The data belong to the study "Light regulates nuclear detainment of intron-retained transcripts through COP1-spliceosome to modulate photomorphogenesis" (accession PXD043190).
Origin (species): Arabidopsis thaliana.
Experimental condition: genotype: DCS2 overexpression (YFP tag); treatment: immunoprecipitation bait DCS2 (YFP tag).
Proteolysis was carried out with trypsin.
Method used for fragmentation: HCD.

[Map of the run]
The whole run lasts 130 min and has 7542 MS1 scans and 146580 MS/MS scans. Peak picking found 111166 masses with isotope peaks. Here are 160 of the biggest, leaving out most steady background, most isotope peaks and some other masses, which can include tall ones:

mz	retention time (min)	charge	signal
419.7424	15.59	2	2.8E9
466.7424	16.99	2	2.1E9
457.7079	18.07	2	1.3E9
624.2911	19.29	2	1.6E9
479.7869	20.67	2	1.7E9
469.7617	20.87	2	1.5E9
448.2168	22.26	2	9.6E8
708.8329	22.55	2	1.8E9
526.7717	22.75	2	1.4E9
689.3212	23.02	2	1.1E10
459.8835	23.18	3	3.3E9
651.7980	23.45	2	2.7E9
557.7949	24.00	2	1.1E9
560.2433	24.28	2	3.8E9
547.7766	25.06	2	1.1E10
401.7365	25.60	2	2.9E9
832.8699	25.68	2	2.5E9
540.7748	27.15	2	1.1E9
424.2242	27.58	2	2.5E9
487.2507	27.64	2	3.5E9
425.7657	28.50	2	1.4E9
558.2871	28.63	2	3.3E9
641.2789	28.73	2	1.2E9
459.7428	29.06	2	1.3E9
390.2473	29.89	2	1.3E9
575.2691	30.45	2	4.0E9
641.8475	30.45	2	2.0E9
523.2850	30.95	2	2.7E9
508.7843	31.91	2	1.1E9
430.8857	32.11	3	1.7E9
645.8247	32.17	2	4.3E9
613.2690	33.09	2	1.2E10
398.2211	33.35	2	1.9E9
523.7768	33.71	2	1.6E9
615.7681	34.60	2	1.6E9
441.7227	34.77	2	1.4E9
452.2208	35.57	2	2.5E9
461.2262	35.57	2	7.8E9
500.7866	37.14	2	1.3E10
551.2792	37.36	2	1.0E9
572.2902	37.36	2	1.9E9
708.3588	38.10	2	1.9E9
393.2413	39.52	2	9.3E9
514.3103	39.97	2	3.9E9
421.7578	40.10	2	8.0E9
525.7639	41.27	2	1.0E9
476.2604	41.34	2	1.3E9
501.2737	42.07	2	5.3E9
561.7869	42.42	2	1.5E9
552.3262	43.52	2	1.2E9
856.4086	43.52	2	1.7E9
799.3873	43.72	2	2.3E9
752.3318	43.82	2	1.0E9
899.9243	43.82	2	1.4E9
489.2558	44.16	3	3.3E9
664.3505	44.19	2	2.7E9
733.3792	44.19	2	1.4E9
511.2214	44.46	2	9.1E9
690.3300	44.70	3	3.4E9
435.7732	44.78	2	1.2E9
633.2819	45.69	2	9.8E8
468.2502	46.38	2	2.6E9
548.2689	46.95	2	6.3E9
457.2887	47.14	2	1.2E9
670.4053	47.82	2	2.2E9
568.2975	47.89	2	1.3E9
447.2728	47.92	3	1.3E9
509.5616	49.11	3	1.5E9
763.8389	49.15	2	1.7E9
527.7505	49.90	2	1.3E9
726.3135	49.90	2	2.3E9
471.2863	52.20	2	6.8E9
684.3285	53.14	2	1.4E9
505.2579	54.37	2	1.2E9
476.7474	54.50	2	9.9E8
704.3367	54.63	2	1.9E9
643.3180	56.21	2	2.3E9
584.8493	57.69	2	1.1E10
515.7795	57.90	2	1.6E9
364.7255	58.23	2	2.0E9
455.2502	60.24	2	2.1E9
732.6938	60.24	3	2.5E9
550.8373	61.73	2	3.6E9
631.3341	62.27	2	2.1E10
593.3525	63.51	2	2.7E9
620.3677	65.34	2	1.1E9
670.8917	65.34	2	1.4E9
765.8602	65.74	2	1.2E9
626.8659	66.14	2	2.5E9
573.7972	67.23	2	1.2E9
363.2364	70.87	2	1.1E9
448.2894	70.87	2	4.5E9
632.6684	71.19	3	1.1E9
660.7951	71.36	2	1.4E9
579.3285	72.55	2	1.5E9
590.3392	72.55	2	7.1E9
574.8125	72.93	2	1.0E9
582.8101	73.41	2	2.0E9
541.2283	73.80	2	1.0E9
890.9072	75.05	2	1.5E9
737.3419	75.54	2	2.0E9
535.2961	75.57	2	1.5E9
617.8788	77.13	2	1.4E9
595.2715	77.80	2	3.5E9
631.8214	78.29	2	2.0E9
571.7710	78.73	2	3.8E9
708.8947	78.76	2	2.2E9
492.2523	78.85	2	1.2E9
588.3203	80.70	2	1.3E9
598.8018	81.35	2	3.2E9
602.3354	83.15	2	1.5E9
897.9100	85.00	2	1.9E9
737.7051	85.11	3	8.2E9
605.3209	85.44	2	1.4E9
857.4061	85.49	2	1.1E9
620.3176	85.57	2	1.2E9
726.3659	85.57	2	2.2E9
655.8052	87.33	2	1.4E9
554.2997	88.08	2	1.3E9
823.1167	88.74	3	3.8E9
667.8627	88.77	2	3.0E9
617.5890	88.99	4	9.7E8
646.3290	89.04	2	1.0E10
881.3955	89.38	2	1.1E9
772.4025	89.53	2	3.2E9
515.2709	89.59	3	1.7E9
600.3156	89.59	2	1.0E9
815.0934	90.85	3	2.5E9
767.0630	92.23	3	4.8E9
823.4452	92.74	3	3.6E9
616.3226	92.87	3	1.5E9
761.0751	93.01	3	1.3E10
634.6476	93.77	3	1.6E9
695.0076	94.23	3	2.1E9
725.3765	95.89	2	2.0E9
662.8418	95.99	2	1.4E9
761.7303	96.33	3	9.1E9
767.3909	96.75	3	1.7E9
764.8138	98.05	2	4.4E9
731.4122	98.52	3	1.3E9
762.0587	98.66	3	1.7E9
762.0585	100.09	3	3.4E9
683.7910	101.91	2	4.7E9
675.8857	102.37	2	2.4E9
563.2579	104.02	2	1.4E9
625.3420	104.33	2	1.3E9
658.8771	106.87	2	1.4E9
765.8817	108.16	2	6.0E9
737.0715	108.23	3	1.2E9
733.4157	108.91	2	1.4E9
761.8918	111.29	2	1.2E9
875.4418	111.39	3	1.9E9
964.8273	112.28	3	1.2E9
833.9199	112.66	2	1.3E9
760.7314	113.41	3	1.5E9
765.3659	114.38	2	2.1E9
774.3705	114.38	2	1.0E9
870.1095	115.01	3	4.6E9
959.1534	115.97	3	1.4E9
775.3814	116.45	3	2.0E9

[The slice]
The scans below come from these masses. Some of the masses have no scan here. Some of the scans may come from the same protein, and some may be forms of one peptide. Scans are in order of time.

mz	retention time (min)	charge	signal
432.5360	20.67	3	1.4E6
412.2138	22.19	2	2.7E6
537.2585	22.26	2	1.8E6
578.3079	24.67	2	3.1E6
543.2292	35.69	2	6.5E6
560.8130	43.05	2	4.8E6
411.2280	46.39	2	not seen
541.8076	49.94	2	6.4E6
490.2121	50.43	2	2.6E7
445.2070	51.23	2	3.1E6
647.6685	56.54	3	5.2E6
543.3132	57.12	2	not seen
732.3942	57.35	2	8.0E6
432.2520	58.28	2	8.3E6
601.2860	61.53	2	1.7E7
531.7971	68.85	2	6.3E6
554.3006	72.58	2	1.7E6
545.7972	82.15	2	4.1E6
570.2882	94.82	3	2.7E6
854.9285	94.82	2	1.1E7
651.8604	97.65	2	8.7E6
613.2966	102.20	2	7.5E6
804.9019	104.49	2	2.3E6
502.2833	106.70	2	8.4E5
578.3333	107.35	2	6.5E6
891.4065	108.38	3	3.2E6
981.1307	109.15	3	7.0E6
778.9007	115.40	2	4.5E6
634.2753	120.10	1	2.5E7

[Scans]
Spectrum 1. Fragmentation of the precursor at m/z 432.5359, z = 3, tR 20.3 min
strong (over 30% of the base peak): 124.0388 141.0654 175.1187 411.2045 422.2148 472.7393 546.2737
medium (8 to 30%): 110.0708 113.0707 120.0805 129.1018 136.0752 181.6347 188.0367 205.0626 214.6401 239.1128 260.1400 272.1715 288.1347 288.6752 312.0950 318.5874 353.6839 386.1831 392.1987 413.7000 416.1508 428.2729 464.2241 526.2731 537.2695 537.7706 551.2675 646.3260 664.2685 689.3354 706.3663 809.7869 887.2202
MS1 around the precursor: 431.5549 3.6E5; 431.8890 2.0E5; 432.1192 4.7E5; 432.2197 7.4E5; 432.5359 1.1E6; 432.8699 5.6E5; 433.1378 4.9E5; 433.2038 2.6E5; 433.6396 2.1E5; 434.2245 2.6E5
Matches:
* GM[+15.9949]FTHYDRPR (high)
Source protein: Clathrin heavy chain 2 (CHC2, Q0WLB5)
Annotation:
175.1187,y1+
272.1715,y2+
428.2729,y3+
214.6401,y3++
706.3663,y5+
353.6839,y5++
422.2148,y6++
472.7393,y7++
546.2737,y8++
205.0626,b2+
526.2731,y4-NH3+
689.3354,y5-NH3+
413.7000,y6-NH3++
464.2241,y7-NH3++
537.2695,y8-H2O++
141.0654,b2-CH4SO+
288.1347,b3-CH4SO+
411.2045,precursor-CH4SO+++
239.1128,int TH
386.1831,int FTH
110.0708,imm. H
120.0805,imm. F
136.0752,imm. Y
537.7706,y8-H2O++ 13C

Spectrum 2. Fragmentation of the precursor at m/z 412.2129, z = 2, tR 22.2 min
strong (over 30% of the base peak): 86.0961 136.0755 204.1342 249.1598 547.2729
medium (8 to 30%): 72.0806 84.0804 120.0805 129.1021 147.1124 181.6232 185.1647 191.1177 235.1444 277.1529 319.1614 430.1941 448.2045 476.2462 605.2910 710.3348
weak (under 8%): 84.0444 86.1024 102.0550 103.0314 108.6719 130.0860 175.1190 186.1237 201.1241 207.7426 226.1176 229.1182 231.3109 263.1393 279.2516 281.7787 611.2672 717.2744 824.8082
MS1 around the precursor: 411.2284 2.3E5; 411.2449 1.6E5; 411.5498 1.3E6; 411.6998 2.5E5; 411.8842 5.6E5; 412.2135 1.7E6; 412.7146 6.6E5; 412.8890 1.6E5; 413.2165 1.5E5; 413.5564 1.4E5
Matches:
* LYVEDGK (high)
Source protein: Nuclear transport factor 2 (NTF2) family protein (MUK11.15, Q9FMC7)
Annotation:
147.1124,y1+
204.1342,y2+
319.1614,y3+
448.2045,y4+
547.2729,y5+
710.3348,y6+
277.1529,b2+
129.1021,y1-H2O+
130.0860,y1-NH3+
186.1237,y2-H2O+
430.1941,y4-H2O+
249.1598,a2+
201.1241,int VE-CO
229.1182,int VE
235.1444,int YV-CO
263.1393,int YV
72.0806,imm. V
84.0444,imm. E-H2O
84.0804,imm. K-NH3
86.0961,imm. L/I
102.0550,imm. E
136.0755,imm. Y

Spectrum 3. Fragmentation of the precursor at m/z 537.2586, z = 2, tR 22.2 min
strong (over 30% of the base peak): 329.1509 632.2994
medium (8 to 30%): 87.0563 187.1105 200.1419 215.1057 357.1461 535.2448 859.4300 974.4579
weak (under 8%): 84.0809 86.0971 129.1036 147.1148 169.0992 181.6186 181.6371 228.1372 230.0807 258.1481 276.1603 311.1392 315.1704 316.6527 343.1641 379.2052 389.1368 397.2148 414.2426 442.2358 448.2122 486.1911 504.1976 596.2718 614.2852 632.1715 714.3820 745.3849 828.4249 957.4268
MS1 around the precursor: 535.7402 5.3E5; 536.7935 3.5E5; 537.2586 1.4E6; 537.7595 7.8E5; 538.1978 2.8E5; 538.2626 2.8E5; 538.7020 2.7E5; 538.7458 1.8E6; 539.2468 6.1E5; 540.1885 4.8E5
Matches:
* VDNLPSGDEK (high)
Source protein: Hexokinase-1 (HXK1, Q42525)
Annotation:
147.1148,y1+
276.1603,y2+
448.2122,y4+
535.2448,y5+
632.2994,y6+
316.6527,y6++
745.3849,y7+
859.4300,y8+
974.4579,y9+
215.1057,b2+
329.1509,b3+
442.2358,b4+
129.1036,y1-H2O+
258.1481,y2-H2O+
614.2852,y6-H2O+
957.4268,y9-NH3+
311.1392,b3-H2O+
187.1105,a2+
414.2426,a4+
200.1419,int NL-CO
228.1372,int NL
230.0807,int DN
343.1641,int DNL
357.1461,int PSGD
389.1368,int SGDE
486.1911,int PSGDE
84.0809,imm. K-NH3
86.0971,imm. L/I
87.0563,imm. N

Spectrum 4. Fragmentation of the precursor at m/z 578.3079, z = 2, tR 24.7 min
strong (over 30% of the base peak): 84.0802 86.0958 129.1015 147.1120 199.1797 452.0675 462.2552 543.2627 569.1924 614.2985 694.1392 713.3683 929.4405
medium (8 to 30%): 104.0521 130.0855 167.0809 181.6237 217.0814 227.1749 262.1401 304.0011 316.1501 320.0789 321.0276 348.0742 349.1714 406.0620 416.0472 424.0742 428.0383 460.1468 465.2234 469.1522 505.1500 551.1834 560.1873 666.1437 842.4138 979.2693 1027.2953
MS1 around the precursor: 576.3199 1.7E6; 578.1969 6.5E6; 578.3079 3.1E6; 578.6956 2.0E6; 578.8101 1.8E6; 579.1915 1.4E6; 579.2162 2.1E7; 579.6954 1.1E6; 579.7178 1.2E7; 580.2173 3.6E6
Matches:
* LLSEVAGSHSR (high)
Source protein: NAD(P)-binding Rossmann-fold superfamily protein (At5g15910, Q949S7)
Annotation:
543.2627,y5+
614.2985,y6+
713.3683,y7+
842.4138,y8+
929.4405,y9+
465.2234,y9++
227.1749,b2+
199.1797,a2+
217.0814,int SE
316.1501,int SEV
86.0958,imm. L/I

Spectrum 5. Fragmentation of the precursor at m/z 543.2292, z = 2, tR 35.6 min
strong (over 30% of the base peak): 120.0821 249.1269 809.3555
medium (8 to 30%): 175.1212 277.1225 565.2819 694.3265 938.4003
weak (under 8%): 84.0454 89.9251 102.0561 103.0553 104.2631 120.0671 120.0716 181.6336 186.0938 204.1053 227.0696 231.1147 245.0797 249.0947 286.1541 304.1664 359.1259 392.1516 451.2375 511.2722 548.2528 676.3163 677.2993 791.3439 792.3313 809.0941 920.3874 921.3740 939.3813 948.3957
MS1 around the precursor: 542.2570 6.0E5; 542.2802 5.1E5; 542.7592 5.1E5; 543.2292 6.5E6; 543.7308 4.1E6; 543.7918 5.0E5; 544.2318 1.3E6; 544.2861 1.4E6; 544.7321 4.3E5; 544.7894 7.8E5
Matches:
* FEDENFER (high)
Source protein: Peptidyl-prolyl cis-trans isomerase CYP19-2 (CYP19-2, Q9SKQ0) (or a close relative)
Annotation:
175.1212,y1+
304.1664,y2+
451.2375,y3+
565.2819,y4+
694.3265,y5+
809.3555,y6+
938.4003,y7+
277.1225,b2+
392.1516,b3+
286.1541,y2-H2O+
548.2528,y4-NH3+
676.3163,y5-H2O+
677.2993,y5-NH3+
791.3439,y6-H2O+
792.3313,y6-NH3+
920.3874,y7-H2O+
921.3740,y7-NH3+
249.1269,a2+
227.0696,int ED-H2O
245.0797,int ED
359.1259,int DEN
84.0454,imm. E-H2O
102.0561,imm. E
120.0821,imm. F

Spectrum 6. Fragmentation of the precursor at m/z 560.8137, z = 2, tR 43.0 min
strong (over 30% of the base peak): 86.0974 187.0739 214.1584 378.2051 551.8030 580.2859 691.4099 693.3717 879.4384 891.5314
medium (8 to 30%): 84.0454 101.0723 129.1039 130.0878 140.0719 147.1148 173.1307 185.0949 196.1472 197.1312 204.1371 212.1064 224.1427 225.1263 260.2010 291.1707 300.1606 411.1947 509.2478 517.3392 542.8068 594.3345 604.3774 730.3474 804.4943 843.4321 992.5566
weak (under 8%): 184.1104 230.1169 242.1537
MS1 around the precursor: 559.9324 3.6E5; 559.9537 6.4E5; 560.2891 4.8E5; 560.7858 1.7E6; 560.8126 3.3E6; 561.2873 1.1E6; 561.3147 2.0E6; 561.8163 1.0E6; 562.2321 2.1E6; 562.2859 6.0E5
Matches:
* QTSLSSGSLIK (high)
Source protein: Hexokinase-1 (HXK1, Q42525)
Annotation:
147.1148,y1+
260.2010,y2+
517.3392,y5+
604.3774,y6+
691.4099,y7+
804.4943,y8+
891.5314,y9+
230.1169,b2+
129.1039,y1-H2O+
130.0878,y1-NH3+
212.1064,b2-H2O+
730.3474,b8-H2O+
843.4321,b9-H2O+
101.0723,a1+
84.0454,imm. Q-NH3
86.0974,imm. L/I
Further peaks fit a co-eluting peptide: QLGELAMSSGK [z=2] - y2+ 204.1371, b2+ 242.1537, y3+ 291.1707, y4+ 378.2051, y5+ 509.2478, y6+ 580.2859, y7+ 693.3717, y9+ 879.4384

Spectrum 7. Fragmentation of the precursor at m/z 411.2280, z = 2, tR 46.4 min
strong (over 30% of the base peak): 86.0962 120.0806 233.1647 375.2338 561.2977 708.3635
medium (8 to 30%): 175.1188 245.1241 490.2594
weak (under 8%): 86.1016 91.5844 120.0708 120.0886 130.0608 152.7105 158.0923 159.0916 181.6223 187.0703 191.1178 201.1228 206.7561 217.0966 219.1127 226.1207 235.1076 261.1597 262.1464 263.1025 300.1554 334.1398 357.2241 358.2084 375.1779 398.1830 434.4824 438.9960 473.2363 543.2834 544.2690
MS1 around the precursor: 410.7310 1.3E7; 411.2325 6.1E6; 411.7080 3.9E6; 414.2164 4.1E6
Matches:
* IFADLSR (high)
Source protein: Galacturonosyltransferase 8 (GAUT8, Q9LSG3)
Annotation:
175.1188,y1+
262.1464,y2+
375.2338,y3+
490.2594,y4+
561.2977,y5+
708.3635,y6+
261.1597,b2+
158.0923,y1-NH3+
245.1241,y2-NH3+
357.2241,y3-H2O+
358.2084,y3-NH3+
473.2363,y4-NH3+
543.2834,y5-H2O+
544.2690,y5-NH3+
233.1647,a2+
187.0703,int AD
191.1178,int FA-CO
201.1228,int LS
219.1127,int FA
300.1554,int ADL
334.1398,int FAD
86.0962,imm. L/I
120.0806,imm. F

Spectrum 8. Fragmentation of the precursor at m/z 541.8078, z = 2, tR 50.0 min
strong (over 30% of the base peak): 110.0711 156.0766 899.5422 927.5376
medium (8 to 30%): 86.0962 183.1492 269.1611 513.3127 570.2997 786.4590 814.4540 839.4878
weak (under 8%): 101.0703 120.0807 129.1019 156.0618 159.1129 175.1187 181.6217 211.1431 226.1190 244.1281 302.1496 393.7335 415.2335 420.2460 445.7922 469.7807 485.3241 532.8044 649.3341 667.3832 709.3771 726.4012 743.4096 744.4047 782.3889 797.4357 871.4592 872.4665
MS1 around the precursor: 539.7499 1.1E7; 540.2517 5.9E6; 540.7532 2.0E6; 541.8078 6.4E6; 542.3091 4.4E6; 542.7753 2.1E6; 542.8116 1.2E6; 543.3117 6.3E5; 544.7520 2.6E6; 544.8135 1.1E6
Matches:
* GSVLRPGFIH (high)
Source protein: NAD(P)-binding Rossmann-fold superfamily protein (At5g15910, Q949S7)
Annotation:
156.0766,y1+
269.1611,y2+
570.2997,y5+
726.4012,y6+
839.4878,y7+
420.2460,y7++
469.7807,y8++
244.1281,b3+
513.3127,b5+
667.3832,b7+
814.4540,b8+
927.5376,b9+
709.3771,y6-NH3+
226.1190,b3-H2O+
786.4590,a8+
899.5422,a9+
532.8044,precursor-H2O++
302.1496,int PGF
415.2335,int PGFI
86.0962,imm. L/I
110.0711,imm. H
120.0807,imm. F

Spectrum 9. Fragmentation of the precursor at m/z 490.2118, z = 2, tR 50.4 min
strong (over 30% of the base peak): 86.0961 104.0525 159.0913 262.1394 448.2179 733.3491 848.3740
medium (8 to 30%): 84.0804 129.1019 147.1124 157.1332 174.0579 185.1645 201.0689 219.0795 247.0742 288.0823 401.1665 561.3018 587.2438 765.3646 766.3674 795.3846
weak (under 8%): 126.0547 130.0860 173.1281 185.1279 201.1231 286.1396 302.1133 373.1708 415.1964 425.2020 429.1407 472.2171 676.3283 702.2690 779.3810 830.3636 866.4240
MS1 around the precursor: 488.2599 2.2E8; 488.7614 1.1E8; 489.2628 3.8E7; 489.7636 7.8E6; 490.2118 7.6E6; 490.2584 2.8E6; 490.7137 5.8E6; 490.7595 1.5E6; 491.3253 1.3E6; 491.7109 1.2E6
Matches:
* MDGDLWDK (high)
Source protein: Clathrin heavy chain 2 (CHC2, Q0WLB5)
Annotation:
147.1124,y1+
262.1394,y2+
448.2179,y3+
561.3018,y4+
676.3283,y5+
733.3491,y6+
848.3740,y7+
247.0742,b2+
129.1019,y1-H2O+
130.0860,y1-NH3+
830.3636,y7-H2O+
219.0795,a2+
286.1396,int GDL
288.0823,int DGD
302.1133,int WD
401.1665,int DGDL
415.1964,int DLW
472.2171,int GDLW
84.0804,imm. K-NH3
86.0961,imm. L/I
104.0525,imm. M
159.0913,imm. W

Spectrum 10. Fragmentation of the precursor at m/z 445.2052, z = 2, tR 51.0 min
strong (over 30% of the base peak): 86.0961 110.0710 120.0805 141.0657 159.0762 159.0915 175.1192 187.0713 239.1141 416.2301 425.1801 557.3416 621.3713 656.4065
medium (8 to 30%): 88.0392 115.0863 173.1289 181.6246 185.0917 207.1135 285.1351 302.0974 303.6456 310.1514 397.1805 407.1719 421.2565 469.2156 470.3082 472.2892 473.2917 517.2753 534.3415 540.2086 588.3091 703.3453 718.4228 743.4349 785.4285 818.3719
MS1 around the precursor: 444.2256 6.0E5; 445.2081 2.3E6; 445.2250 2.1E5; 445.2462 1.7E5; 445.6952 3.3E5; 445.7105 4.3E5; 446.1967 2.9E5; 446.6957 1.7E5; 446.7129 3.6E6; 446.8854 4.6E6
Matches:
* ADDATHFL (high)
Source protein: Clathrin heavy chain 2 (CHC2, Q0WLB5)
Annotation:
416.2301,y3+
517.2753,y4+
588.3091,y5+
703.3453,y6+
818.3719,y7+
187.0713,b2+
302.0974,b3+
159.0762,a2+
310.1514,int ATH
425.1801,int DATH
86.0961,imm. L/I
88.0392,imm. D
110.0710,imm. H
120.0805,imm. F

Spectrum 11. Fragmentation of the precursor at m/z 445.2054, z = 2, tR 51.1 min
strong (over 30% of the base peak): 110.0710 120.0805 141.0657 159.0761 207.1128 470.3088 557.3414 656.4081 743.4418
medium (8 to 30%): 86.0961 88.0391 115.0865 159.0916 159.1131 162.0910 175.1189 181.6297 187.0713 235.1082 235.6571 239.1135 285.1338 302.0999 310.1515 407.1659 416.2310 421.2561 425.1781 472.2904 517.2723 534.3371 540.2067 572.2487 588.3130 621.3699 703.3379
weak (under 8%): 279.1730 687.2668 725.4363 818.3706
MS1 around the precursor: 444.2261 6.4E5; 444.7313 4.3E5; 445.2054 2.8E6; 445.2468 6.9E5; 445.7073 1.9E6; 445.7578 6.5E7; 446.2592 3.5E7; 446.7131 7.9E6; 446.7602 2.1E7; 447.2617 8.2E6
Same precursor as scan 10 and at about the same time. Shared peaks include scan 10's b2+, b3+, y3+, y4+, y5+, y6+ and y7+.
Matches:
* ADDATHFL (high)
Source protein: Clathrin heavy chain 2 (CHC2, Q0WLB5)
Annotation:
279.1730,y2+
416.2310,y3+
517.2723,y4+
588.3130,y5+
703.3379,y6+
818.3706,y7+
187.0713,b2+
302.0999,b3+
159.0761,a2+
310.1515,int ATH
425.1781,int DATH
86.0961,imm. L/I
88.0391,imm. D
110.0710,imm. H
120.0805,imm. F

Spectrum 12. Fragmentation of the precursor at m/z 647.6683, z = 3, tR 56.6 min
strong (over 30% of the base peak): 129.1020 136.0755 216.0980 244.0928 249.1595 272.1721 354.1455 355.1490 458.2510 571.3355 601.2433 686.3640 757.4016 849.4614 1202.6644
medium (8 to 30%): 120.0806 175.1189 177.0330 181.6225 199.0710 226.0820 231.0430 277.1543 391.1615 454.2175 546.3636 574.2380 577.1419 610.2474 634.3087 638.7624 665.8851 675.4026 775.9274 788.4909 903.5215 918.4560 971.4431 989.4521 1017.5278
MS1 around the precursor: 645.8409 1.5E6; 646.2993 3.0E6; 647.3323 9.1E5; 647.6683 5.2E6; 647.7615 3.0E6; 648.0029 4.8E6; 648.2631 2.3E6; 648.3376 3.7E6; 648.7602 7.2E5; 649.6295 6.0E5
Matches:
* NEFGYKPTTDLETGLKK (high)
Source protein: UDP-glucuronate 4-epimerase 1 (GAE1, Q9M0B6)
Annotation:
546.3636,y5+
675.4026,y6+
788.4909,y7+
903.5215,y8+
1202.6644,y11+
665.8851,y12++
775.9274,y14++
849.4614,y15++
244.0928,b2+
391.1615,b3+
129.1020,y1-H2O+
226.0820,b2-H2O+
216.0980,a2+
120.0806,imm. F
136.0755,imm. Y

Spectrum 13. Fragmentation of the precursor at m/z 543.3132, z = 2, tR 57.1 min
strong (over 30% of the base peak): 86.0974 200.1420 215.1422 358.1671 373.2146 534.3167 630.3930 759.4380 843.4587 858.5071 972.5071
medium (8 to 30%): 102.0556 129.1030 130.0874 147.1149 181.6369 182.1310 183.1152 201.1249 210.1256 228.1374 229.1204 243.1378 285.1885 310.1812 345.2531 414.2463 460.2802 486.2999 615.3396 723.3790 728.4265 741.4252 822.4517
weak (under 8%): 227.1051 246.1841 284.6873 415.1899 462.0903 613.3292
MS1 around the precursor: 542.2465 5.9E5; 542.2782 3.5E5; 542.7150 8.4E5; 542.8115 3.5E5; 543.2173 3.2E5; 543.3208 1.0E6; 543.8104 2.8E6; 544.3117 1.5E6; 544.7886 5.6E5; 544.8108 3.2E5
Matches:
* QVVEGLDVVK (high)
Source protein: Peptidyl-prolyl cis-trans isomerase CYP19-2 (CYP19-2, Q9SKQ0) (or a close relative)
Annotation:
147.1149,y1+
246.1841,y2+
345.2531,y3+
460.2802,y4+
630.3930,y6+
759.4380,y7+
858.5071,y8+
228.1374,b2+
129.1030,y1-H2O+
130.0874,y1-NH3+
741.4252,y7-H2O+
210.1256,b2-H2O+
310.1812,b3-NH3+
723.3790,b7-H2O+
822.4517,b8-H2O+
200.1420,a2+
534.3167,precursor-H2O++
201.1249,int VE-CO
229.1204,int VE
415.1899,int EGLD
86.0974,imm. L/I
102.0556,imm. E

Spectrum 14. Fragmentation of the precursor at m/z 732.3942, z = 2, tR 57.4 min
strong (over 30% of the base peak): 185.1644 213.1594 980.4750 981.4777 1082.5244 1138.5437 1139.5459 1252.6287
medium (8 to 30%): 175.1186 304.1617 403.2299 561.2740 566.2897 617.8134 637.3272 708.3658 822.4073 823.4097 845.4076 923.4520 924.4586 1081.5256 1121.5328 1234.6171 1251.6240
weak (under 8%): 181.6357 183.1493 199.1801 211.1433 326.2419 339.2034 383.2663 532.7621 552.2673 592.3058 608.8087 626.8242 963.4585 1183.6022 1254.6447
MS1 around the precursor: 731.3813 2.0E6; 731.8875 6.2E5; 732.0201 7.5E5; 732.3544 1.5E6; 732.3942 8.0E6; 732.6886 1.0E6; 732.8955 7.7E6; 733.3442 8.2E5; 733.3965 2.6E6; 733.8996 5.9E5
Matches:
* VILGTGTNAAYVER (high)
Source protein: Hexokinase-1 (HXK1, Q42525) (or a close relative)
Annotation:
175.1186,y1+
304.1617,y2+
403.2299,y3+
566.2897,y4+
637.3272,y5+
708.3658,y6+
822.4073,y7+
923.4520,y8+
980.4750,y9+
1081.5256,y10+
1138.5437,y11+
1251.6240,y12+
213.1594,b2+
326.2419,b3+
383.2663,b4+
963.4585,y9-NH3+
1121.5328,y11-NH3+
1234.6171,y12-NH3+
617.8134,y12-NH3++
185.1644,a2+

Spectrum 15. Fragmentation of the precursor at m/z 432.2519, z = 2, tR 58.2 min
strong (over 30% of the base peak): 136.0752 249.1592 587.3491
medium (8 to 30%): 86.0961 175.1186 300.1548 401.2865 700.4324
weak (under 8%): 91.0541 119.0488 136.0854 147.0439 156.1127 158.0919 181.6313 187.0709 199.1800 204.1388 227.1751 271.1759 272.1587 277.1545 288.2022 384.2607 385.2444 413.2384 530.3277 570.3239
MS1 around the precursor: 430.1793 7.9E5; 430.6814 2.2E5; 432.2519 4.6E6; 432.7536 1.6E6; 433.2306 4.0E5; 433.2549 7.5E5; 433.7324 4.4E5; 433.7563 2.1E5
Matches:
* YLGEILR (high)
Source protein: Hexokinase-1 (HXK1, Q42525) (or a close relative)
Annotation:
175.1186,y1+
288.2022,y2+
401.2865,y3+
530.3277,y4+
587.3491,y5+
700.4324,y6+
277.1545,b2+
158.0919,y1-NH3+
271.1759,y2-NH3+
384.2607,y3-NH3+
570.3239,y5-NH3+
249.1592,a2+
187.0709,int GE
199.1800,int IL-CO
227.1751,int IL
300.1548,int LGE
413.2384,int LGEI
86.0961,imm. L/I
136.0752,imm. Y

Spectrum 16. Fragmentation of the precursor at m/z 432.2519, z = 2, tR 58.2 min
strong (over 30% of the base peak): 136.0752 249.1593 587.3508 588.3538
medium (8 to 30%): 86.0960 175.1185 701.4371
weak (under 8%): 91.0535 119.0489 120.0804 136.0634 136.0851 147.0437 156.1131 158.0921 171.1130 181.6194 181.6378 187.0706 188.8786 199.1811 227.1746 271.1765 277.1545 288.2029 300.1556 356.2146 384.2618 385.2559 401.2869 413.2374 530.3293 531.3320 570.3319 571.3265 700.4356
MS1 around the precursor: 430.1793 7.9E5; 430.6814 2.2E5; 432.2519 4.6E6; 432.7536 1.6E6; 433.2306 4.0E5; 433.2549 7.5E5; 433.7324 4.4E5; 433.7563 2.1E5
Same precursor as scan 15 and at about the same time. Shared peaks include that scan's b2+, y1+, y2+, y3+, y4+, y5+ and y6+.
Matches:
* YLGEILR (high)
Source protein: Hexokinase-1 (HXK1, Q42525) (or a close relative)
Annotation:
175.1185,y1+
288.2029,y2+
401.2869,y3+
530.3293,y4+
587.3508,y5+
700.4356,y6+
277.1545,b2+
158.0921,y1-NH3+
271.1765,y2-NH3+
384.2618,y3-NH3+
249.1593,a2+
171.1130,int LG
187.0706,int GE
199.1811,int IL-CO
227.1746,int IL
300.1556,int LGE
413.2374,int LGEI
86.0960,imm. L/I
136.0752,imm. Y

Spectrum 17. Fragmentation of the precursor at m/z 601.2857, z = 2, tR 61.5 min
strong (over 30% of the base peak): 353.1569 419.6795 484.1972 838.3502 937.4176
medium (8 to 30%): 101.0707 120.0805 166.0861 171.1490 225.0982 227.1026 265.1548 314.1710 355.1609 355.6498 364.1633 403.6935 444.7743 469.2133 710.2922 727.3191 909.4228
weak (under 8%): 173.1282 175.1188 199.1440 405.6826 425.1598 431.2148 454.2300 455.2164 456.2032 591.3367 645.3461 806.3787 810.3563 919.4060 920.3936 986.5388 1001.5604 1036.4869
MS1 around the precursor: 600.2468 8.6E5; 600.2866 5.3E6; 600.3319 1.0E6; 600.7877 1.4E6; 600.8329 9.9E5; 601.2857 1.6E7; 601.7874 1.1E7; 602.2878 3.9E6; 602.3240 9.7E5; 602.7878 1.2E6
Matches:
* SHQMPEQVVF (high)
Source protein: Clathrin heavy chain 2 (CHC2, Q0WLB5)
Annotation:
166.0861,y1+
265.1548,y2+
225.0982,b2+
353.1569,b3+
484.1972,b4+
710.2922,b6+
355.6498,b6++
838.3502,b7+
419.6795,b7++
937.4176,b8+
469.2133,b8++
1036.4869,b9+
919.4060,b8-H2O+
920.3936,b8-NH3+
456.2032,a4+
810.3563,a7+
909.4228,a8+
171.1490,int VV-CO
199.1440,int VV
227.1026,int PE
355.1609,int PEQ
454.2300,int PEQV
101.0707,imm. Q
120.0805,imm. F

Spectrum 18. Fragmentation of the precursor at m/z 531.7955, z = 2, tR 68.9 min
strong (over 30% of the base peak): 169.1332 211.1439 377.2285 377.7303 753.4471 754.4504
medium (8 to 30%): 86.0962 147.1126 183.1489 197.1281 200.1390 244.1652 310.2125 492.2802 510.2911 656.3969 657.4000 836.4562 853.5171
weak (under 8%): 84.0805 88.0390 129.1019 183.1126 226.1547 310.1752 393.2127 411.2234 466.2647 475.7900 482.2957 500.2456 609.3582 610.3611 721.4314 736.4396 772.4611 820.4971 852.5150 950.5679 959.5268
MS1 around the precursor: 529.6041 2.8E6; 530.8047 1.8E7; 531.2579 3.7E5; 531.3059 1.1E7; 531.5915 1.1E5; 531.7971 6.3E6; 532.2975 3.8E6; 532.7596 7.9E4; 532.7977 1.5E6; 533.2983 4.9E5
Matches:
* NIDM[+15.9949]ISLIK (low)
Source protein: Nuclear transport factor 2 (NTF2) family protein (MUK11.15, Q9FMC7), if the peptide is right
Annotation:
147.1126,y1+
129.1019,y1-H2O+
466.2647,y8-NH3++
200.1390,a2+
84.0805,imm. K-NH3
86.0962,imm. L/I
88.0390,imm. D

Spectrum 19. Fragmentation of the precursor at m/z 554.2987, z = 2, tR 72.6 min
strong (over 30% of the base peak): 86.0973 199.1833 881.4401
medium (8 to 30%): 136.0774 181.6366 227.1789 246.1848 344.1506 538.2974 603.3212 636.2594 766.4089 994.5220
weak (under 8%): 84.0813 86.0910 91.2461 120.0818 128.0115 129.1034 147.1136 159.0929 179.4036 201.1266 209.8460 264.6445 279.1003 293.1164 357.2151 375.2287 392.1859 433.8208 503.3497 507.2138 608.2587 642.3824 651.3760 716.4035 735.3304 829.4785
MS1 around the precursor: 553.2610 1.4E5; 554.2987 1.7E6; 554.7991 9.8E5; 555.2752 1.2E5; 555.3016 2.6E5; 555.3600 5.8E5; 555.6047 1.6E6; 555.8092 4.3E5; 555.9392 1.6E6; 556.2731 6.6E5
Matches:
* ILDDLYEVK (high)
Source protein: CDK5RAP3 protein homolog (At5g06830, Q9FG23)
Annotation:
147.1136,y1+
246.1848,y2+
375.2287,y3+
538.2974,y4+
651.3760,y5+
766.4089,y6+
881.4401,y7+
994.5220,y8+
227.1789,b2+
129.1034,y1-H2O+
357.2151,y3-H2O+
199.1833,a2+
293.1164,int YE
344.1506,int LDD
392.1859,int DLY
507.2138,int DDLY
84.0813,imm. K-NH3
86.0973,imm. L/I
136.0774,imm. Y

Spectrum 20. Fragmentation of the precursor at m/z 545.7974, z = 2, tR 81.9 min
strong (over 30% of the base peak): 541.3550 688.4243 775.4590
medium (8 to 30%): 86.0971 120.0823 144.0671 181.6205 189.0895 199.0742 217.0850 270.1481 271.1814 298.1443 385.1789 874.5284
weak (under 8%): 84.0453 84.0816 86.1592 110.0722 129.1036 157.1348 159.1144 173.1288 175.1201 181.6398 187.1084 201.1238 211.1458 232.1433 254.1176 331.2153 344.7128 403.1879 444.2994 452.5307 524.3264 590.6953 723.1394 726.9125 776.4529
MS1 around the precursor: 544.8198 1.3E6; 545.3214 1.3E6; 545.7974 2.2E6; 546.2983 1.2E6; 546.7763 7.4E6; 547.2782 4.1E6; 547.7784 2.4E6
Matches:
* DTVSFPLVGR (high)
Source protein: Nuclear transport factor 2 (NTF2) family protein (MUK11.15, Q9FMC7)
Annotation:
175.1201,y1+
232.1433,y2+
331.2153,y3+
444.2994,y4+
541.3550,y5+
271.1814,y5++
688.4243,y6+
344.7128,y6++
775.4590,y7+
874.5284,y8+
217.0850,b2+
403.1879,b4+
524.3264,y5-NH3+
199.0742,b2-H2O+
298.1443,b3-H2O+
385.1789,b4-H2O+
189.0895,a2+
159.1144,int VS-CO
187.1084,int VS
211.1458,int PL
86.0971,imm. L/I
120.0823,imm. F

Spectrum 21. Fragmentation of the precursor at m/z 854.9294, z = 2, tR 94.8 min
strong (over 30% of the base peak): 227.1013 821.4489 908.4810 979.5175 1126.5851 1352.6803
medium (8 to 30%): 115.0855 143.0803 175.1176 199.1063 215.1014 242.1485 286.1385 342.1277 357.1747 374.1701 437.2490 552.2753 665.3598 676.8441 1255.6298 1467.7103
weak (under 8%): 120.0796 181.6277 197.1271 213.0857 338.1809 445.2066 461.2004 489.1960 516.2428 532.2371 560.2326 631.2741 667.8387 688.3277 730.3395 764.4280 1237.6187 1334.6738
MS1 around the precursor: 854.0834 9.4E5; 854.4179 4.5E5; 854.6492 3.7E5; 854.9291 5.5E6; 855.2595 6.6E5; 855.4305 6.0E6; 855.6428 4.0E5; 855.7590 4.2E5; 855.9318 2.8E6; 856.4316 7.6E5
Matches:
* AAVDPEFASGVIDVYR (high)
Source protein: NAD(P)-binding Rossmann-fold superfamily protein (At5g15910, Q949S7)
Annotation:
175.1176,y1+
338.1809,y2+
437.2490,y3+
552.2753,y4+
665.3598,y5+
764.4280,y6+
821.4489,y7+
908.4810,y8+
979.5175,y9+
1126.5851,y10+
1255.6298,y11+
1352.6803,y12+
676.8441,y12++
1467.7103,y13+
143.0803,b2+
242.1485,b3+
357.1747,b4+
730.3395,b7+
1237.6187,y11-H2O+
1334.6738,y12-H2O+
667.8387,y12-H2O++
115.0855,a2+
199.1063,int PE-CO
213.0857,int DP
215.1014,int VD
227.1013,int PE
286.1385,int AVD
342.1277,int DPE
374.1701,int PEF
445.2066,int PEFA
489.1960,int DPEF
532.2371,int PEFAS
120.0796,imm. F

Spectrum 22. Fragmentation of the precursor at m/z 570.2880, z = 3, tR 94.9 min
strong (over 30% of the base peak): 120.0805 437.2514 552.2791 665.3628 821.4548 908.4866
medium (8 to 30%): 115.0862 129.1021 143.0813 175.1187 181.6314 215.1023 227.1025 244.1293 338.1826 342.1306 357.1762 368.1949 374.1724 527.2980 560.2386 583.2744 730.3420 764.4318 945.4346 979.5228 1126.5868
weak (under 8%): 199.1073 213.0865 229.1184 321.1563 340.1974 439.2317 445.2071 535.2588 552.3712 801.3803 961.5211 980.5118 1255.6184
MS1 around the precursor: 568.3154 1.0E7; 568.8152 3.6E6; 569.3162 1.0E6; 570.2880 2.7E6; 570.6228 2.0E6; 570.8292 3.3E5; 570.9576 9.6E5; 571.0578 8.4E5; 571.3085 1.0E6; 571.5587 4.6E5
The same neutral mass as scan 21, in a different charge state and at about the same time. Shared peaks include that scan's y3+, y4+, y5+, y6+, y7+, y8+, y9+ and y10+.
Matches:
* AAVDPEFASGVIDVYR (high)
Source protein: NAD(P)-binding Rossmann-fold superfamily protein (At5g15910, Q949S7)
Annotation:
175.1187,y1+
338.1826,y2+
437.2514,y3+
552.2791,y4+
665.3628,y5+
764.4318,y6+
821.4548,y7+
908.4866,y8+
979.5228,y9+
1126.5868,y10+
143.0813,b2+
357.1762,b4+
583.2744,b6+
730.3420,b7+
801.3803,b8+
945.4346,b10+
321.1563,y2-NH3+
961.5211,y9-H2O+
115.0862,a2+
199.1073,int PE-CO
213.0865,int DP
215.1023,int VD
227.1025,int PE
229.1184,int ID
244.1293,int SGV
342.1306,int DPE
374.1724,int PEF
445.2071,int PEFA
120.0805,imm. F

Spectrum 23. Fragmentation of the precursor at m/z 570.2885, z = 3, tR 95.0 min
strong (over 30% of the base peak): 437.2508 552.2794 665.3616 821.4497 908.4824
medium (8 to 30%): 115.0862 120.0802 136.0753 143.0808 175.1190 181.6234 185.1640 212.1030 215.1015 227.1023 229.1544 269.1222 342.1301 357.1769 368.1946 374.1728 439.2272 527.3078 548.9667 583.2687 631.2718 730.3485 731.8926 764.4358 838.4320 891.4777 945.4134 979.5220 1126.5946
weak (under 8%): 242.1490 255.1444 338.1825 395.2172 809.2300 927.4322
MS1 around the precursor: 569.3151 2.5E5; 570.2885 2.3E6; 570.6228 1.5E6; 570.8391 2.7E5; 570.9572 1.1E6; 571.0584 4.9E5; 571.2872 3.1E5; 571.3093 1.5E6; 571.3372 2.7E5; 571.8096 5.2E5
Same neutral mass as scan 21, at another charge and at about the same time. Recurring here: scan 21's y3+, y4+, y5+, y6+, y7+, y8+, y9+ and y10+.
Matches:
* AAVDPEFASGVIDVYR (high)
Source protein: NAD(P)-binding Rossmann-fold superfamily protein (At5g15910, Q949S7)
Annotation:
175.1190,y1+
338.1825,y2+
437.2508,y3+
552.2794,y4+
665.3616,y5+
764.4358,y6+
821.4497,y7+
908.4824,y8+
979.5220,y9+
1126.5946,y10+
143.0808,b2+
242.1490,b3+
357.1769,b4+
583.2687,b6+
730.3485,b7+
927.4322,b10-H2O+
115.0862,a2+
215.1015,int VD
227.1023,int PE
342.1301,int DPE
374.1728,int PEF
120.0802,imm. F
136.0753,imm. Y

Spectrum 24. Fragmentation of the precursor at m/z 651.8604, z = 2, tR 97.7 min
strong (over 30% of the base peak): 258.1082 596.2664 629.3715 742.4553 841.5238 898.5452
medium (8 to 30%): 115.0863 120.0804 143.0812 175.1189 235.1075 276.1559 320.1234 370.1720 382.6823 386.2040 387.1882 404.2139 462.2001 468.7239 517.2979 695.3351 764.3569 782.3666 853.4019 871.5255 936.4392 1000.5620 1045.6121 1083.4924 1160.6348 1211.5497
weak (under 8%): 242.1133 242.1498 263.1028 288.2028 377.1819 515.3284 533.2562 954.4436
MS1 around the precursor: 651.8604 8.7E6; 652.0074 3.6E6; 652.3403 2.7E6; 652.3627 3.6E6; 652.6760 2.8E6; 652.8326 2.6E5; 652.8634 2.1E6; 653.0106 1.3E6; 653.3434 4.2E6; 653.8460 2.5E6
Matches:
* AADFGVINNLIR (high)
Source protein: NAD(P)-binding Rossmann-fold superfamily protein (At5g15910, Q949S7)
Annotation:
175.1189,y1+
288.2028,y2+
515.3284,y4+
629.3715,y5+
742.4553,y6+
841.5238,y7+
898.5452,y8+
1045.6121,y9+
1160.6348,y10+
143.0812,b2+
258.1082,b3+
462.2001,b5+
115.0863,a2+
235.1075,int DF-CO
263.1028,int DF
320.1234,int DFG
120.0804,imm. F

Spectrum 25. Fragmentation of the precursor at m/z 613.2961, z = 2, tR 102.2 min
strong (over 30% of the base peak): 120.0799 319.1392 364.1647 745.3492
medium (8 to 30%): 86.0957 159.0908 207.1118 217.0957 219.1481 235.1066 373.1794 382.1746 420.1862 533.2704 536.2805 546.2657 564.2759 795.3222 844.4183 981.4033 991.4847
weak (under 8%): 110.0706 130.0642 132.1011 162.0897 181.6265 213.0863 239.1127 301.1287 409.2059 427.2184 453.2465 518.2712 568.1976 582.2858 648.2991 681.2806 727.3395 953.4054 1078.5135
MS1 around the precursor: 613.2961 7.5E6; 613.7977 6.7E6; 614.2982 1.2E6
Matches:
* FSFVPDLTHY (high)
Source protein: Clathrin heavy chain 2 (CHC2, Q0WLB5)
Annotation:
319.1392,y2+
420.1862,y3+
533.2704,y4+
648.2991,y5+
745.3492,y6+
373.1794,y6++
844.4183,y7+
991.4847,y8+
1078.5135,y9+
235.1066,b2+
382.1746,b3+
301.1287,y2-H2O+
727.3395,y6-H2O+
217.0957,b2-H2O+
364.1647,b3-H2O+
207.1118,a2+
213.0863,int PD
239.1127,int TH
427.2184,int PDLT
564.2759,int PDLTH
86.0957,imm. L/I
110.0706,imm. H
120.0799,imm. F

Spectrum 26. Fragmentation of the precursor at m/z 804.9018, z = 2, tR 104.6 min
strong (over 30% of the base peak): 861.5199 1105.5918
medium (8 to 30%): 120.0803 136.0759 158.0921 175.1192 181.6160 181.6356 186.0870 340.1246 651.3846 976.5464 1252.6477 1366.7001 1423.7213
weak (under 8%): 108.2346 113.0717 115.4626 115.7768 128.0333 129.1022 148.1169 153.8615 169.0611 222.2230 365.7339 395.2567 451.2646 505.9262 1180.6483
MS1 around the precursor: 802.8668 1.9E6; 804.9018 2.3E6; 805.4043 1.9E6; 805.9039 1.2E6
Matches: no reliable match

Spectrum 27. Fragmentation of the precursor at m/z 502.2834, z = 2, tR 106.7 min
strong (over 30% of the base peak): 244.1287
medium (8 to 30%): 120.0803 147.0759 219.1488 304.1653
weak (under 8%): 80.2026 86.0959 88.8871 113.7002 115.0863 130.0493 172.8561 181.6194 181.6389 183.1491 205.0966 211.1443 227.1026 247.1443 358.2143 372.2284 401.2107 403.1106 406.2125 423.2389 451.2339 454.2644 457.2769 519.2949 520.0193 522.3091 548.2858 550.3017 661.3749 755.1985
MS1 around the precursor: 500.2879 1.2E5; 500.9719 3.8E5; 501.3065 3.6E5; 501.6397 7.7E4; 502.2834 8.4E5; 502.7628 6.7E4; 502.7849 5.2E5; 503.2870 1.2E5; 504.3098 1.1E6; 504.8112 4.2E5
Matches:
* FVGFVPLPQ (high)
Source protein: hypothetical protein (AT9943_LOCUS18461, A0A7G2F653)
Annotation:
147.0759,y1+
244.1287,y2+
454.2644,y4+
247.1443,b2+
304.1653,b3+
451.2339,b4+
550.3017,b5+
130.0493,y1-NH3+
227.1026,y2-NH3+
219.1488,a2+
423.2389,a4+
522.3091,a5+
183.1491,int PL-CO
205.0966,int GF
211.1443,int PL
457.2769,int FVPL
86.0959,imm. L/I
120.0803,imm. F

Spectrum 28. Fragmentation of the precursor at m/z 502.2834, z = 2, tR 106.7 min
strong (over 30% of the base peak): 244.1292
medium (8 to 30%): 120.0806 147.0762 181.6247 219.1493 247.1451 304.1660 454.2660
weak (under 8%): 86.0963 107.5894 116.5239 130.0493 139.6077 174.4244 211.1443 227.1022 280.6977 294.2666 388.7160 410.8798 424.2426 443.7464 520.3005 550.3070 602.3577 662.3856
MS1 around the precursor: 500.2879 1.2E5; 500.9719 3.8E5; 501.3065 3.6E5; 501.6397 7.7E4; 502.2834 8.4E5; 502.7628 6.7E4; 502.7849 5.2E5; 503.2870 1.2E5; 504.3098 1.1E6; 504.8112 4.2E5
Same precursor as scan 27 and at about the same time. The peaks in common include scan 27's b2+, b3+, b5+, y1+, y2+ and y4+.
Matches:
* FVGFVPLPQ (high)
Source protein: hypothetical protein (AT9943_LOCUS18461, A0A7G2F653)
Annotation:
147.0762,y1+
244.1292,y2+
454.2660,y4+
247.1451,b2+
304.1660,b3+
550.3070,b5+
130.0493,y1-NH3+
227.1022,y2-NH3+
219.1493,a2+
211.1443,int PL
86.0963,imm. L/I
120.0806,imm. F

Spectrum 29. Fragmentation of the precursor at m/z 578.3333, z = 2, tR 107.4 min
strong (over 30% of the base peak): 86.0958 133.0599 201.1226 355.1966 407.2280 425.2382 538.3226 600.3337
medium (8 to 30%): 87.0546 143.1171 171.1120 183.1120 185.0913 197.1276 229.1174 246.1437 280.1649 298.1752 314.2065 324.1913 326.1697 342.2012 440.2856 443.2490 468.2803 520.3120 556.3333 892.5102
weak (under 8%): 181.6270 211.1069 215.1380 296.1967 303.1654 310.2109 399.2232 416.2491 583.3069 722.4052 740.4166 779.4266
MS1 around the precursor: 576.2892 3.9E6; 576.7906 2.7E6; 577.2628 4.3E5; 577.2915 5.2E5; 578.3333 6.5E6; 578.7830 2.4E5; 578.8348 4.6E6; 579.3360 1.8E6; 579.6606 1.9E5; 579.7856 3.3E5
Matches:
* EVLTLPSIGIN (high)
Source protein: Clathrin heavy chain 2 (CHC2, Q0WLB5)
Annotation:
133.0599,y1+
246.1437,y2+
303.1654,y3+
416.2491,y4+
600.3337,y6+
229.1174,b2+
342.2012,b3+
443.2490,b4+
556.3333,b5+
740.4166,b7+
399.2232,y4-NH3+
583.3069,y6-NH3+
211.1069,b2-H2O+
324.1913,b3-H2O+
425.2382,b4-H2O+
538.3226,b5-H2O+
722.4052,b7-H2O+
892.5102,b9-H2O+
201.1226,a2+
314.2065,a3+
143.1171,int IG-CO
171.1120,int IG
185.0913,int PS
197.1276,int LT-H2O
215.1380,int LT
280.1649,int LPS-H2O
298.1752,int LPS
355.1966,int PSIG
468.2803,int PSIGI
86.0958,imm. L/I
87.0546,imm. N

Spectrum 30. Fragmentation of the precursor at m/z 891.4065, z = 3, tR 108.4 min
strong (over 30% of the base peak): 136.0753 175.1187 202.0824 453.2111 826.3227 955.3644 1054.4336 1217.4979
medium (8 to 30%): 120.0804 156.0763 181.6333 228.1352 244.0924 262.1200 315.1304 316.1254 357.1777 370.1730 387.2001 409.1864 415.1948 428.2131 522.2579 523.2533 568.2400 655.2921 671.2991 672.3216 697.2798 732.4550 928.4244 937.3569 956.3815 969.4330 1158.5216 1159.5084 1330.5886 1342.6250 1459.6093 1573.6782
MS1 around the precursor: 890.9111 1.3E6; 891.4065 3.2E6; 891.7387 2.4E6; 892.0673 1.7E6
Matches:
* SNNVSAVNEALNEIYVEEEDYDR (fairly high)
Source protein: Clathrin heavy chain 2 (CHC2, Q0WLB5)
Annotation:
175.1187,y1+
453.2111,y3+
568.2400,y4+
697.2798,y5+
826.3227,y6+
955.3644,y7+
1054.4336,y8+
1217.4979,y9+
1330.5886,y10+
1573.6782,y12+
202.0824,b2+
316.1254,b3+
415.1948,b4+
1342.6250,b13+
937.3569,y7-H2O+
969.4330,b10-NH3+
387.2001,a4+
228.1352,int LN
244.0924,int NE
315.1304,int NEA
357.1777,int LNE
428.2131,int NEAL
136.0753,imm. Y

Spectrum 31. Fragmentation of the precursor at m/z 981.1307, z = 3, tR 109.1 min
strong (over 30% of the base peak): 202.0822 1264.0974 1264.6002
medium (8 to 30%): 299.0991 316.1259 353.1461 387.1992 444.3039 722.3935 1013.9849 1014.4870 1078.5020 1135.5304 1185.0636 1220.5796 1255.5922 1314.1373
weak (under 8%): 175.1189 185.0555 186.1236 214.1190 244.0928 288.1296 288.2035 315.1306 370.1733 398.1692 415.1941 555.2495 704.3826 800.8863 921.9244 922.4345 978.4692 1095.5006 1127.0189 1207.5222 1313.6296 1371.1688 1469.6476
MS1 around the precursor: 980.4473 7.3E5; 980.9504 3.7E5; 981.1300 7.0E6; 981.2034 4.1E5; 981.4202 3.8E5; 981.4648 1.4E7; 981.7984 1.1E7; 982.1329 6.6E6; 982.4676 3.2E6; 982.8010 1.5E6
Relative to scan 30, this peptide measures about 269.17 Da heavier. Recurring here: that scan's b2+, b3+, b4+ and y1+. Moved by the same mass: that scan's y3+ to 722.3935 (y5+ here), y6+ to 1095.5006 (y8+ here).
Matches:
* SNNVSAVNEALNEIYVEEEDYDRLR (high)
Source protein: Clathrin heavy chain 2 (CHC2, Q0WLB5)
Annotation:
175.1189,y1+
288.2035,y2+
444.3039,y3+
722.3935,y5+
1095.5006,y8+
921.9244,y14++
978.4692,y15++
1013.9849,y16++
1078.5020,y17++
1135.5304,y18++
1185.0636,y19++
1220.5796,y20++
1264.0974,y21++
1313.6296,y22++
202.0822,b2+
316.1259,b3+
415.1941,b4+
704.3826,y5-H2O+
1207.5222,y9-NH3+
1469.6476,y11-NH3+
1127.0189,y18-NH3++
1255.5922,y21-NH3++
185.0555,b2-NH3+
299.0991,b3-NH3+
398.1692,b4-NH3+
555.2495,b6-H2O+
288.1296,a3+
387.1992,a4+
186.1236,int NV-CO
214.1190,int NV
244.0928,int NE
315.1306,int NEA
1014.4870,y16++ 13C
1264.6002,y21++ 13C
1314.1373,y22++ 13C

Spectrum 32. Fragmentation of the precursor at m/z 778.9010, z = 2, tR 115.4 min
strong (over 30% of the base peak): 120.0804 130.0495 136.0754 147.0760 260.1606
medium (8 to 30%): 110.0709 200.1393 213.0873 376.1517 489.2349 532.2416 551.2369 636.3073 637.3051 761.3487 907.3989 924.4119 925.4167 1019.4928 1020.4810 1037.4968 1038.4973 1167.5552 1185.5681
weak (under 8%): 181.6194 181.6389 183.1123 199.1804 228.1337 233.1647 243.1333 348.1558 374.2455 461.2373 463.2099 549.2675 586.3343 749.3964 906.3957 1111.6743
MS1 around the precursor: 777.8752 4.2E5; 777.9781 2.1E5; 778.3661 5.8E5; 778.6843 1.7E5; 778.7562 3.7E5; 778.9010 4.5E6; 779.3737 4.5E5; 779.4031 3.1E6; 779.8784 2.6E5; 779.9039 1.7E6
Matches:
* QVGYTPDYLFLLQ (high)
Source protein: Clathrin heavy chain 2 (CHC2, Q0WLB5)
Annotation:
147.0760,y1+
260.1606,y2+
228.1337,b2+
549.2675,b5+
761.3487,b7+
924.4119,b8+
1037.4968,b9+
130.0495,y1-NH3+
243.1333,y2-NH3+
532.2416,b5-NH3+
906.3957,b8-H2O+
1019.4928,b9-H2O+
200.1393,a2+
213.0873,int PD
374.2455,int LFL
376.1517,int PDY
489.2349,int PDYL
636.3073,int PDYLF
120.0804,imm. F
136.0754,imm. Y
925.4167,b8+ 13C

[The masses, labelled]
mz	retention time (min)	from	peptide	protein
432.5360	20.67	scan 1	GM[+15.9949]FTHYDRPR	CHC2
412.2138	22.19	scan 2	LYVEDGK	MUK11.15
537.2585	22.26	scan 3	VDNLPSGDEK	HXK1
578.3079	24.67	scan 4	LLSEVAGSHSR	NAD(P)-binding Rossmann-fold superfamily protein (Q949S7)
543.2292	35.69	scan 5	FEDENFER	CYP19-2 (or a close relative)
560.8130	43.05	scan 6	QTSLSSGSLIK	HXK1
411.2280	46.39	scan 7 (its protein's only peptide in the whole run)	IFADLSR	GAUT8 (rests on one peptide)
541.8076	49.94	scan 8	GSVLRPGFIH	NAD(P)-binding Rossmann-fold superfamily protein (Q949S7)
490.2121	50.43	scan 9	MDGDLWDK	CHC2
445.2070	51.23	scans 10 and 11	ADDATHFL	CHC2
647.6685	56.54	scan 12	NEFGYKPTTDLETGLKK	GAE1
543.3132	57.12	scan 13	QVVEGLDVVK	CYP19-2 (or a close relative)
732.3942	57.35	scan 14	VILGTGTNAAYVER	HXK1 (or a close relative)
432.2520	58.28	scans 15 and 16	YLGEILR	HXK1 (or a close relative)
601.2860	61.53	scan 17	SHQMPEQVVF	CHC2
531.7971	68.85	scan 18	NIDM[+15.9949]ISLIK (uncertain)	MUK11.15, if the peptide is right
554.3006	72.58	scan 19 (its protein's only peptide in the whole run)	ILDDLYEVK	At5g06830 (rests on one peptide)
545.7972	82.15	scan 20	DTVSFPLVGR	MUK11.15
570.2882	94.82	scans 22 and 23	AAVDPEFASGVIDVYR	NAD(P)-binding Rossmann-fold superfamily protein (Q949S7)
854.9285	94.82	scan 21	AAVDPEFASGVIDVYR	NAD(P)-binding Rossmann-fold superfamily protein (Q949S7)
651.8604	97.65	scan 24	AADFGVINNLIR	NAD(P)-binding Rossmann-fold superfamily protein (Q949S7)
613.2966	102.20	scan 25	FSFVPDLTHY	CHC2
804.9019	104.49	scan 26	not assigned	-
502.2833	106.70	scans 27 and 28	FVGFVPLPQ	hypothetical protein (A0A7G2F653)
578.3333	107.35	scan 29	EVLTLPSIGIN	CHC2
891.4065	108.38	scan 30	SNNVSAVNEALNEIYVEEEDYDR	CHC2
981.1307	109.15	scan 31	SNNVSAVNEALNEIYVEEEDYDRLR	CHC2
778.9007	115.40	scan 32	QVGYTPDYLFLLQ	CHC2
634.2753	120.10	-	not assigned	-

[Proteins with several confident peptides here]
- Scans 1, 9, 10, 11, 17, 25, 29, 30, 31 and 32: 9 peptides of Clathrin heavy chain 2 (CHC2, Q0WLB5). These scans cover residues 12-22, 107-116, 520-532, 617-626, 795-804, 965-972, 1145-1152 and 1471-1495 of its 1703 residues.
- Scans 2 and 20: 2 peptides of Nuclear transport factor 2 (NTF2) family protein (MUK11.15, Q9FMC7). These scans cover residues 120-126 and 143-152 of its 178 residues. Scan 18 may belong here too.
- Scans 3, 6, 14, 15 and 16: 4 peptides of Hexokinase-1 (HXK1, Q42525). These scans cover residues 85-94, 182-192, 249-262 and 322-328 of its 496 residues. 2 of the peptides could also come from a close relative.
- Scans 4, 8, 21, 22, 23 and 24: 4 peptides of NAD(P)-binding Rossmann-fold superfamily protein (At5g15910, Q949S7). These scans cover residues 30-40, 151-162, 183-192 and 248-263 of its 269 residues.
- Scans 5 and 13: 2 peptides of Peptidyl-prolyl cis-trans isomerase CYP19-2 (CYP19-2, Q9SKQ0). These scans cover residues 91-98 and 139-148 of its 174 residues. Each could also come from a close relative.